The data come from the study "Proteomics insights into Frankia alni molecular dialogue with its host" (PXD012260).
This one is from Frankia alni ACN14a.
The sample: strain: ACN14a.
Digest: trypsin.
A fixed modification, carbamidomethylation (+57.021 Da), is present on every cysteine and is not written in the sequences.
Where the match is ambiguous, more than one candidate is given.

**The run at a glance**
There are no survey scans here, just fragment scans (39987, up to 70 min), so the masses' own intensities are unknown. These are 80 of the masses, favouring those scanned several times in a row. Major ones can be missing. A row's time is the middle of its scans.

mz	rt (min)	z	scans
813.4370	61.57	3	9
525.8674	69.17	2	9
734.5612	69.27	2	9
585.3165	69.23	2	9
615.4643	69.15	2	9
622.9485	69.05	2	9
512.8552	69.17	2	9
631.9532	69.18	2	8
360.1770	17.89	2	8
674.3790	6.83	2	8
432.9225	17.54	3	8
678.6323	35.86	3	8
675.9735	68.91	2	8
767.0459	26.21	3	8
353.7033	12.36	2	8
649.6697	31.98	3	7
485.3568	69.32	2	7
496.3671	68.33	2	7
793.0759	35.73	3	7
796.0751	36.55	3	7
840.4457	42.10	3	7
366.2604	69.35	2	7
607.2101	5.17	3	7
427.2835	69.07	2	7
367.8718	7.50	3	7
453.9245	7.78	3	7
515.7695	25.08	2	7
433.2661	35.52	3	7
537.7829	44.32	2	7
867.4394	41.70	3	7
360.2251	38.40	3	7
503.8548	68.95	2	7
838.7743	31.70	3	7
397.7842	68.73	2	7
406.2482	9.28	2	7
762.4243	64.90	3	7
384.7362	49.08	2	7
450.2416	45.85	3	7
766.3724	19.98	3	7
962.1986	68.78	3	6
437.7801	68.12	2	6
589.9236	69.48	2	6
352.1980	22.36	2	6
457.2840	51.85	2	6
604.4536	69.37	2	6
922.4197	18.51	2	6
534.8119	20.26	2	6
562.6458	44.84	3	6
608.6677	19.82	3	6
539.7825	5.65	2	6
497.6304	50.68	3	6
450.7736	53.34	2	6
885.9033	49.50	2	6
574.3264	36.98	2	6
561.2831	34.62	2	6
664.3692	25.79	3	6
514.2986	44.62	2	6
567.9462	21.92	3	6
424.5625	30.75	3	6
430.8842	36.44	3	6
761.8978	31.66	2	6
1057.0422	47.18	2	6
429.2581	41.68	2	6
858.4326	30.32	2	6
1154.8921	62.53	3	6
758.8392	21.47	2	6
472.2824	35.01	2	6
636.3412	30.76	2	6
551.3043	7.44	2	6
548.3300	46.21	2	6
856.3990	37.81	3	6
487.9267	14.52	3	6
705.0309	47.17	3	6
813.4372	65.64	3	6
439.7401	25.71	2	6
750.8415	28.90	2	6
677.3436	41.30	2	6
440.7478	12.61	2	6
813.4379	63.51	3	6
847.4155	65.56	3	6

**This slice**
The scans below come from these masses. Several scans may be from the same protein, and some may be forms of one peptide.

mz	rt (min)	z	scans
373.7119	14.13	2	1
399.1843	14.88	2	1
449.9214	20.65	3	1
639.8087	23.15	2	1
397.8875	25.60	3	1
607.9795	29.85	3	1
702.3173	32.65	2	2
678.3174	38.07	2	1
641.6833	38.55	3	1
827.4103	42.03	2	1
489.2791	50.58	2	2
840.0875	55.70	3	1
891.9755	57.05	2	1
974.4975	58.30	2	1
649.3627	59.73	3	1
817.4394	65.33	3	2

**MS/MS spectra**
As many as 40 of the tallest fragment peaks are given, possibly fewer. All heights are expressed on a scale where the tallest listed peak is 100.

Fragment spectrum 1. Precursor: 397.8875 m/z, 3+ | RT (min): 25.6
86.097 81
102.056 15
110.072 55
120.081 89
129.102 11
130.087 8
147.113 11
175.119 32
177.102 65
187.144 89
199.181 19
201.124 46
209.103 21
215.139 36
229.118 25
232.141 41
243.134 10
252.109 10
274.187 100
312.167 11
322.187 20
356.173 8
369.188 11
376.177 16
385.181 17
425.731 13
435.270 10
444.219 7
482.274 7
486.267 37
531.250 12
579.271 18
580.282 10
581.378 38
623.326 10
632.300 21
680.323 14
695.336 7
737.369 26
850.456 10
Interpretation: VEIINHPDVR
Confidence in the match: high
Protein: Broad-specificity linear acyl-CoA dehydrogenase FadE5 (FRAAL0066, Q0RUJ1)
Peaks accounted for: 86.097 (immonium L/I); 102.056 (immonium E); 110.072 (immonium H); 175.119 (y1); 201.124 (a2); 215.139 (internal EI-CO); 229.118 (b2); 243.134 (internal EI); 252.109 (internal NH); 274.187 (y2); 312.167 (y5++); 369.188 (y6++); 425.731 (y7++); 482.274 (y8++); 486.267 (y4); 623.326 (y5); 737.369 (y6); 850.456 (y7)

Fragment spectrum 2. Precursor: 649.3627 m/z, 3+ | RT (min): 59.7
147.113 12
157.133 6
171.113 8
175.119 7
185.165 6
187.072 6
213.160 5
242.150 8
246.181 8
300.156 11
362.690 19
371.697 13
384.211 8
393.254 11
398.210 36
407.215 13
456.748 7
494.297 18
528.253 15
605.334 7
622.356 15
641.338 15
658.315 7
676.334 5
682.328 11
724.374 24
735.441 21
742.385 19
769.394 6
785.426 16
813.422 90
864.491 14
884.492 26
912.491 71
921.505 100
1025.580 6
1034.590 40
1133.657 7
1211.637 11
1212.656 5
Interpretation: DRGQALTAVLGEIQTFVK
Confidence in the match: high
Protein: Broad-specificity linear acyl-CoA dehydrogenase FadE5 (FRAAL0066, Q0RUJ1)
Peaks accounted for: 147.113 (y1); 171.113 (internal AV); 185.165 (internal VL-CO); 187.072 (internal GE); 213.160 (internal VL); 242.150 (internal IQ); 246.181 (y2); 300.156 (internal LGE); 362.690 (b7-H2O++); 371.697 (b7++); 393.254 (y3); 398.210 (b8-H2O++); 407.215 (b8++); 456.748 (b9++); 494.297 (y4); 528.253 (b5); 605.334 (y5-NH3); 622.356 (y5); 641.338 (b6); 724.374 (b7-H2O); 735.441 (y6); 742.385 (b7); 785.426 (a8); 813.422 (b8); 864.491 (y7); 884.492 (a9); 912.491 (b9); 921.505 (y8); 1025.580 (b10); 1034.590 (y9); 1133.657 (y10); 1211.637 (b12)

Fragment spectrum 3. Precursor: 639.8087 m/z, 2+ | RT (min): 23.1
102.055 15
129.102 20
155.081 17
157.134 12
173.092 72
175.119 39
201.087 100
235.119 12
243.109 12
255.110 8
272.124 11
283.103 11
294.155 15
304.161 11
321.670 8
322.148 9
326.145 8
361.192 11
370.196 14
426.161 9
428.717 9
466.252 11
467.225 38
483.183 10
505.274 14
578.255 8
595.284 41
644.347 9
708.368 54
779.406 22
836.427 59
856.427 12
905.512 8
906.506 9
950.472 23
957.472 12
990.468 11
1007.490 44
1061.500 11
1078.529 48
Interpretation: AEAGNGALQYER
Confidence in the match: high
Protein: Broad-specificity linear acyl-CoA dehydrogenase FadE5 (FRAAL0066, Q0RUJ1)
Peaks accounted for: 102.055 (immonium E); 173.092 (a2); 175.119 (y1); 201.087 (b2); 243.109 (internal AGN); 272.124 (b3); 304.161 (y2); 426.161 (b5-NH3); 467.225 (y3); 483.183 (b6-NH3); 578.255 (y4-NH3); 595.284 (y4); 708.368 (y5); 779.406 (y6); 836.427 (y7); 950.472 (y8); 990.468 (y9-NH3); 1007.490 (y9); 1061.500 (y10-NH3); 1078.529 (y10)

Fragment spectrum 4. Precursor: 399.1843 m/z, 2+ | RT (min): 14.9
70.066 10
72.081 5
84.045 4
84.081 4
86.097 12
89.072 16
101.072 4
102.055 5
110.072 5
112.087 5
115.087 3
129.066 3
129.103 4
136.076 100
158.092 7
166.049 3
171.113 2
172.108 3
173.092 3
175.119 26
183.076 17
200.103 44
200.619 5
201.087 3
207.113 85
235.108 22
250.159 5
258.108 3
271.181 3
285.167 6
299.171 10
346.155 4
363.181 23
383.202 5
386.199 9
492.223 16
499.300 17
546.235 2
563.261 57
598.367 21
Interpretation: AYAEGMR
Confidence in the match: high
Protein: Broad-specificity linear acyl-CoA dehydrogenase FadE5 (FRAAL0066, Q0RUJ1)
Peaks accounted for: 84.045 (immonium E-H2O); 102.055 (immonium E); 112.087 (immonium R-NH3); 136.076 (immonium Y); 158.092 (y1-NH3); 173.092 (internal AE-CO); 175.119 (y1); 183.076 (internal AE-H2O); 201.087 (internal AE); 207.113 (a2); 235.108 (b2); 258.108 (internal AEG); 346.155 (y3-NH3); 363.181 (y3); 492.223 (y4); 546.235 (y5-NH3); 563.261 (y5)

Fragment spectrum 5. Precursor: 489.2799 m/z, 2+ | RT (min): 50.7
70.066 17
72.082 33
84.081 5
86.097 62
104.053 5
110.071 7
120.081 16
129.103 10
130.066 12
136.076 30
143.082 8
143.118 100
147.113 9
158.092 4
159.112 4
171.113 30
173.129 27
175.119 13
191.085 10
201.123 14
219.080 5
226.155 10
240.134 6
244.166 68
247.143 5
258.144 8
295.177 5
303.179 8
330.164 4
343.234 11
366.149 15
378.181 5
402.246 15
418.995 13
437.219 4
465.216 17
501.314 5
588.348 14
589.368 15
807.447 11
Interpretation: GLSMFVVPK
Confidence in the match: high
Protein: Broad-specificity linear acyl-CoA dehydrogenase FadE5 (FRAAL0066, Q0RUJ1)
Peaks accounted for: 70.066 (immonium P); 72.082 (immonium V); 84.081 (immonium K-NH3); 86.097 (immonium L/I); 104.053 (immonium M); 120.081 (immonium F); 129.103 (y1-H2O); 143.118 (a2); 147.113 (y1); 171.113 (b2); 173.129 (internal LS-CO); 191.085 (internal SM-CO); 201.123 (internal LS); 219.080 (internal SM); 226.155 (y2-H2O); 240.134 (b3-H2O); 244.166 (y2); 247.143 (internal FV); 258.144 (b3); 343.234 (y3); 366.149 (internal SMF); 378.181 (internal MFV); 465.216 (internal SMFV); 589.368 (y5); 807.447 (y7)

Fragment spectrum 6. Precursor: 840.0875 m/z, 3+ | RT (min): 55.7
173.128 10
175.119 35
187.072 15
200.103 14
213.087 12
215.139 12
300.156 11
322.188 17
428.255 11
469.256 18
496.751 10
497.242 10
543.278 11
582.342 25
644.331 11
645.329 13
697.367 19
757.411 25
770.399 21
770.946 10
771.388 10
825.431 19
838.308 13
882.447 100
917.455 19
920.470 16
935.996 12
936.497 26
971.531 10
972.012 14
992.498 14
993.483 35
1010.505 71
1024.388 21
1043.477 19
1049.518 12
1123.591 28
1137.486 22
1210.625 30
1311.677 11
Interpretation: DAKIDTLYEGTTSIQGQDLFFR
Confidence in the match: high
Protein: Broad-specificity linear acyl-CoA dehydrogenase FadE5 (FRAAL0066, Q0RUJ1)
Peaks accounted for: 175.119 (y1); 187.072 (b2); 215.139 (internal TL); 322.188 (y2); 428.255 (b4); 469.256 (y3); 496.751 (y8-H2O++); 497.242 (y8-NH3++); 543.278 (b5); 582.342 (y4); 644.331 (b6); 697.367 (y5); 757.411 (b7); 825.431 (y6); 882.447 (y7); 920.470 (b8); 992.498 (y8-H2O); 993.483 (y8-NH3); 1010.505 (y8); 1049.518 (b9); 1123.591 (y9); 1210.625 (y10); 1311.677 (y11)

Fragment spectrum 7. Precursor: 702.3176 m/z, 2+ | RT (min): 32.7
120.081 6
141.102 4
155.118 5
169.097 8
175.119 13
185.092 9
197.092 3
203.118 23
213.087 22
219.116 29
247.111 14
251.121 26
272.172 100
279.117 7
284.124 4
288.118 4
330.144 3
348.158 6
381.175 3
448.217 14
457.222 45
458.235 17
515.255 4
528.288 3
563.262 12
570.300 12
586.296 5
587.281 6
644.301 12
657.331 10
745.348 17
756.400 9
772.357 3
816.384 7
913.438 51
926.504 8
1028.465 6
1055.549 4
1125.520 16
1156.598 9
Interpretation: FMPDPATGEPGER
Confidence in the match: high
Protein: Broad-specificity linear acyl-CoA dehydrogenase FadE5 (FRAAL0066, Q0RUJ1)
Peaks accounted for: 120.081 (immonium F); 141.102 (internal PA-CO); 169.097 (internal PA); 175.119 (y1); 185.092 (internal PD-CO); 213.087 (internal PD); 251.121 (a2); 279.117 (b2); 284.124 (internal DPA); 288.118 (internal TGE); 381.175 (internal PDPA); 448.217 (y9-H2O++); 457.222 (y9++); 458.235 (y4); 563.262 (y11++); 587.281 (y5); 644.301 (y6); 745.348 (y7); 816.384 (y8); 913.438 (y9); 1028.465 (y10); 1125.520 (y11)
Probably co-isolated: M(+15.99)VTEGLVAAGADPR/2 at m/z 701.85, with 247.111 (b2); 272.172 (y2); 348.158 (b3); 515.255 (y5); 586.296 (y6); 657.331 (y7); 756.400 (y8); 926.504 (y10); 1055.549 (y11); 1156.598 (y12)

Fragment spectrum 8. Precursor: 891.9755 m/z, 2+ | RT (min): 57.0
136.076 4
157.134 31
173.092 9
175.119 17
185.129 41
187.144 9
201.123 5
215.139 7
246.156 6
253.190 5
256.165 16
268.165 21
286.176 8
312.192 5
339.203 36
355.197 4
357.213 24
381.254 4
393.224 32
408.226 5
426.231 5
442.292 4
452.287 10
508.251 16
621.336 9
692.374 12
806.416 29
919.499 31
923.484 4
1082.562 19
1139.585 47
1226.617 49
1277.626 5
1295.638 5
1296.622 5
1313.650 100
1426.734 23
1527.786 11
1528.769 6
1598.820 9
Interpretation: AIATLSSGYLNALDFAR
Confidence in the match: high
Protein: Broad-specificity linear acyl-CoA dehydrogenase FadE5 (FRAAL0066, Q0RUJ1)
Peaks accounted for: 136.076 (immonium Y); 157.134 (a2); 173.092 (internal AT); 175.119 (y1); 185.129 (b2); 187.144 (internal TL-CO); 201.123 (internal LS); 215.139 (internal TL); 246.156 (y2); 256.165 (b3); 268.165 (internal IAT-H2O); 286.176 (internal IAT); 339.203 (b4-H2O); 357.213 (b4); 393.224 (y3); 452.287 (b5-H2O); 508.251 (y4); 621.336 (y5); 692.374 (y6); 806.416 (y7); 919.499 (y8); 1082.562 (y9); 1139.585 (y10); 1226.617 (y11); 1295.638 (y12-H2O); 1296.622 (y12-NH3); 1313.650 (y12); 1426.734 (y13); 1527.786 (y14); 1598.820 (y15)

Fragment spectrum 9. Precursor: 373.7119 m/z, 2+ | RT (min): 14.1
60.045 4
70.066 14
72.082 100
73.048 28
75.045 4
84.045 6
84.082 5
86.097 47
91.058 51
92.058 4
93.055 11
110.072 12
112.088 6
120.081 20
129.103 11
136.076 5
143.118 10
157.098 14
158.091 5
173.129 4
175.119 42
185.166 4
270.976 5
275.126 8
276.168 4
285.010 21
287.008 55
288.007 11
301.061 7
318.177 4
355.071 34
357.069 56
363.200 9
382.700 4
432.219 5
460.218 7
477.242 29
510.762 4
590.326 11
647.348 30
Interpretation: VGLNSTR
Confidence in the match: high
Protein: Broad-specificity linear acyl-CoA dehydrogenase FadE5 (FRAAL0066, Q0RUJ1)
Peaks accounted for: 60.045 (immonium S); 72.082 (immonium V); 86.097 (immonium L/I); 112.088 (immonium R-NH3); 129.103 (a2); 157.098 (b2); 158.091 (y1-NH3); 175.119 (y1); 276.168 (y2); 363.200 (y3); 460.218 (y4-NH3); 477.242 (y4); 590.326 (y5); 647.348 (y6)

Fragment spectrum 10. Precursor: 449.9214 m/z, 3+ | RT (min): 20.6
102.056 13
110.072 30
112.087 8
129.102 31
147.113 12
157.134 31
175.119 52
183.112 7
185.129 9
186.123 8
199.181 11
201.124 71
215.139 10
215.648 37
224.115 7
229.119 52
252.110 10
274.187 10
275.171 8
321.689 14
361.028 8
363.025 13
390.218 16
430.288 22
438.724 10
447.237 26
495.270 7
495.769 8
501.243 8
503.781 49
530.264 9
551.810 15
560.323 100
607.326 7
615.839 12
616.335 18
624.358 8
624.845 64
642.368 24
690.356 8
Compared with scan 1, the neutral mass is about 156.10 Da heavier. The peaks in common include scan 1's b2 and y1. Moved by the same mass, divided by the ion's charge: that scan's y2 to 430.288 (y3 here), y4 to 642.368 (y5 here), y5++ to 390.218 (y6++ here), y6++ to 447.237 (y7++ here), y7++ to 503.781 (y8++ here).
Interpretation: VEIINHPDVRR
Confidence in the match: high
Protein: Broad-specificity linear acyl-CoA dehydrogenase FadE5 (FRAAL0066, Q0RUJ1)
Peaks accounted for: 102.056 (immonium E); 110.072 (immonium H); 112.087 (immonium R-NH3); 175.119 (y1); 201.124 (a2); 215.648 (y3++); 224.115 (internal NH-CO); 229.119 (b2); 252.110 (internal NH); 321.689 (y5++); 390.218 (y6++); 430.288 (y3); 438.724 (y7-NH3++); 447.237 (y7++); 495.270 (y8-NH3++); 495.769 (y8-NH3++ isotope); 503.781 (y8++); 551.810 (y9-NH3++); 560.323 (y9++); 615.839 (y10-H2O++); 616.335 (y10-NH3++); 624.358 (y5-H2O); 624.845 (y10++); 642.368 (y5)

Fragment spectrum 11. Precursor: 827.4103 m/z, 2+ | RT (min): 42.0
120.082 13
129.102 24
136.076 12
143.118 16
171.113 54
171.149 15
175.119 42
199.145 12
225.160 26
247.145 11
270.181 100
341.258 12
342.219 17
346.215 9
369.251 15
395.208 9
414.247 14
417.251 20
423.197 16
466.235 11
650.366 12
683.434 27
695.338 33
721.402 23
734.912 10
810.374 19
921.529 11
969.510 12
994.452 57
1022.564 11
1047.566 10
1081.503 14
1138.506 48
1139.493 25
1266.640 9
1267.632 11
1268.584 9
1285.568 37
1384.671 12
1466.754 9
Interpretation: none found

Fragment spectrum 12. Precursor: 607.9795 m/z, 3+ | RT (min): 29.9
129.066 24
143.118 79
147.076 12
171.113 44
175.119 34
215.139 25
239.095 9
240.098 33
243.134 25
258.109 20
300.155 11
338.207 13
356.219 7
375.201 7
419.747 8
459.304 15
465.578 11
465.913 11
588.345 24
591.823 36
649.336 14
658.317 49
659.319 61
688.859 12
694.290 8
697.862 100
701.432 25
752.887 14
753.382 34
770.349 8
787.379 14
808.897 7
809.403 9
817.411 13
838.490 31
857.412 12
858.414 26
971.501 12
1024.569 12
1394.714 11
Interpretation: AVEQPDGTWHIEGVKR
Confidence in the match: high
Protein: Broad-specificity linear acyl-CoA dehydrogenase FadE5 (FRAAL0066, Q0RUJ1)
Peaks accounted for: 143.118 (a2); 171.113 (b2); 175.119 (y1); 215.139 (internal IE-CO); 240.098 (internal EQ-H2O); 243.134 (internal IE); 258.109 (internal EQ); 300.155 (b3); 419.747 (y7++); 459.304 (y4); 588.345 (y5); 591.823 (y10++); 649.336 (y11++); 688.859 (y12-H2O++); 694.290 (internal PDGTWH); 697.862 (y12++); 701.432 (y6); 752.887 (y13-H2O++); 753.382 (y13-NH3++); 817.411 (y14-H2O++); 838.490 (y7); 1024.569 (y8); 1394.714 (y12)

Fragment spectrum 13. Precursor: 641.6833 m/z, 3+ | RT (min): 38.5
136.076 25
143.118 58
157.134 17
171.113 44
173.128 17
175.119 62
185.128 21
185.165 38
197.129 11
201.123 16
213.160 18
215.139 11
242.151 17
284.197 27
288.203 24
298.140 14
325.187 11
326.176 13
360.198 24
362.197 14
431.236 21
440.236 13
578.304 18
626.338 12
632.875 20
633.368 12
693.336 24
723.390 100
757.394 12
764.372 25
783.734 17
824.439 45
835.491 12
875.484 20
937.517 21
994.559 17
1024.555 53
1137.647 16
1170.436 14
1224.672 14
Interpretation: AVIAGGTESLSLTPSVHQR
Confidence in the match: high
Protein: Probable acetyl-CoA acetyltransferase (FRAAL2618, Q0RMI6)
Peaks accounted for: 143.118 (a2); 157.134 (internal IA-CO); 171.113 (b2); 173.128 (internal SL-CO); 175.119 (y1); 185.128 (internal IA); 185.165 (internal VI-CO); 197.129 (internal LT-H2O); 201.123 (internal SL); 213.160 (internal VI); 215.139 (internal LT); 242.151 (internal IAG); 284.197 (b3); 362.197 (y6++); 440.236 (y3); 626.338 (y5); 723.390 (y6); 824.439 (y7); 937.517 (y8); 1024.555 (y9); 1137.647 (y10); 1224.672 (y11)
Probably co-isolated: AAGGQAVANSDDVADFAGAGR/3 at m/z 640.63, with 360.198 (y4); 431.236 (y5); 578.304 (y6); 693.336 (y7); 764.372 (y8)

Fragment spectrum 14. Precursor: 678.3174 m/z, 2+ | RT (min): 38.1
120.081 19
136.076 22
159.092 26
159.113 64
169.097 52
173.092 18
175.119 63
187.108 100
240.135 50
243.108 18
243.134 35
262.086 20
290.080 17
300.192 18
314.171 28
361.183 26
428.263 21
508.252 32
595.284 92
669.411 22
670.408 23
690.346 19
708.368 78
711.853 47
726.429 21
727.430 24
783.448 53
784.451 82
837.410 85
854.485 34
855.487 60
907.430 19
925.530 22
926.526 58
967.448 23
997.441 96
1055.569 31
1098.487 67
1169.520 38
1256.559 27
Interpretation: VSATCELSFGER
Confidence in the match: high
Protein: Broad-specificity linear acyl-CoA dehydrogenase FadE5 (FRAAL0066, Q0RUJ1)
Peaks accounted for: 120.081 (immonium F); 159.113 (a2); 169.097 (b2-H2O); 173.092 (internal AT); 175.119 (y1); 187.108 (b2); 240.135 (b3-H2O); 243.134 (internal EL); 262.086 (internal TC); 290.080 (internal CE); 361.183 (y3); 508.252 (y4); 595.284 (y5); 708.368 (y6); 837.410 (y7); 997.441 (y8); 1098.487 (y9); 1169.520 (y10); 1256.559 (y11)

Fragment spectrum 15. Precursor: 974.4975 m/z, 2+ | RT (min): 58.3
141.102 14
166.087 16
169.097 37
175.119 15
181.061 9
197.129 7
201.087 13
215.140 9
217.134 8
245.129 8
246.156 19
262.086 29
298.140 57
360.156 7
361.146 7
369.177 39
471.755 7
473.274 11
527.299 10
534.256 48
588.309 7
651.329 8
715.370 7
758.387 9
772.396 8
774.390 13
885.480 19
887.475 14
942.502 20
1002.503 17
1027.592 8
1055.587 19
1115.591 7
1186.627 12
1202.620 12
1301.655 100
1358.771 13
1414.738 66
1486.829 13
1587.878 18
Interpretation: RAVAESTGLGLMDLPAEAF
Confidence in the match: high
Protein: Broad-specificity linear acyl-CoA dehydrogenase FadE5 (FRAAL0066, Q0RUJ1)
Peaks accounted for: 141.102 (internal PA-CO); 166.087 (y1); 169.097 (internal PA); 201.087 (internal AE); 298.140 (internal PAE); 369.177 (internal PAEA); 471.755 (b10++); 527.299 (b5); 534.256 (y5); 651.329 (b13++); 715.370 (b7); 772.396 (b8); 885.480 (b9); 942.502 (b10); 1027.592 (a11); 1055.587 (b11); 1186.627 (b12); 1301.655 (b13); 1414.738 (b14)

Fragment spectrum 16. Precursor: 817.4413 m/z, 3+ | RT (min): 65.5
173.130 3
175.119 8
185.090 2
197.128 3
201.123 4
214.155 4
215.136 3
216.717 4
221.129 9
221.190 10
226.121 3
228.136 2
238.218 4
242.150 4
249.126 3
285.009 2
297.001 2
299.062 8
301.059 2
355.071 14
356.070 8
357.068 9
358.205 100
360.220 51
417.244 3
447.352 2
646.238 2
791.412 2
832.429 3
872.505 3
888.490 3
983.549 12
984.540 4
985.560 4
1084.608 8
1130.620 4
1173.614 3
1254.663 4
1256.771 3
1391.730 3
Interpretation: no confident match

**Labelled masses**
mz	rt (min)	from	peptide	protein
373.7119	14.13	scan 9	VGLNSTR	Broad-specificity linear acyl-CoA dehydrogenase FadE5 (Q0RUJ1)
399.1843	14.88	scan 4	AYAEGMR	Broad-specificity linear acyl-CoA dehydrogenase FadE5 (Q0RUJ1)
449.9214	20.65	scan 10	VEIINHPDVRR	Broad-specificity linear acyl-CoA dehydrogenase FadE5 (Q0RUJ1)
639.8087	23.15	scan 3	AEAGNGALQYER	Broad-specificity linear acyl-CoA dehydrogenase FadE5 (Q0RUJ1)
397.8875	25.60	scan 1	VEIINHPDVR	Broad-specificity linear acyl-CoA dehydrogenase FadE5 (Q0RUJ1)
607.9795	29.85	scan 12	AVEQPDGTWHIEGVKR	Broad-specificity linear acyl-CoA dehydrogenase FadE5 (Q0RUJ1)
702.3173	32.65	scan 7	FMPDPATGEPGER	Broad-specificity linear acyl-CoA dehydrogenase FadE5 (Q0RUJ1)
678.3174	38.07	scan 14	VSATCELSFGER	Broad-specificity linear acyl-CoA dehydrogenase FadE5 (Q0RUJ1)
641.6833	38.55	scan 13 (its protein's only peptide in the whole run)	AVIAGGTESLSLTPSVHQR	Probable acetyl-CoA acetyltransferase (Q0RMI6) (rests on one peptide)
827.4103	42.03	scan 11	not assigned	-
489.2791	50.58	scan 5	GLSMFVVPK	Broad-specificity linear acyl-CoA dehydrogenase FadE5 (Q0RUJ1)
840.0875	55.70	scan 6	DAKIDTLYEGTTSIQGQDLFFR	Broad-specificity linear acyl-CoA dehydrogenase FadE5 (Q0RUJ1)
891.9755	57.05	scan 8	AIATLSSGYLNALDFAR	Broad-specificity linear acyl-CoA dehydrogenase FadE5 (Q0RUJ1)
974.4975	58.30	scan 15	RAVAESTGLGLMDLPAEAF	Broad-specificity linear acyl-CoA dehydrogenase FadE5 (Q0RUJ1)
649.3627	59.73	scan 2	DRGQALTAVLGEIQTFVK	Broad-specificity linear acyl-CoA dehydrogenase FadE5 (Q0RUJ1)
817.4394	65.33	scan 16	not assigned	-

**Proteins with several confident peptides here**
- Scans 1, 2, 3, 4, 5, 6, 7, 8, 9, 10, 12, 14 and 15: 13 peptides of Broad-specificity linear acyl-CoA dehydrogenase FadE5 (FRAAL0066, Q0RUJ1). These scans cover residues 231-246, 276-297, 313-324, 357-373, 392-402, 409-415, 488-509, 514-543, 577-583 and 649-667 of its 667 residues.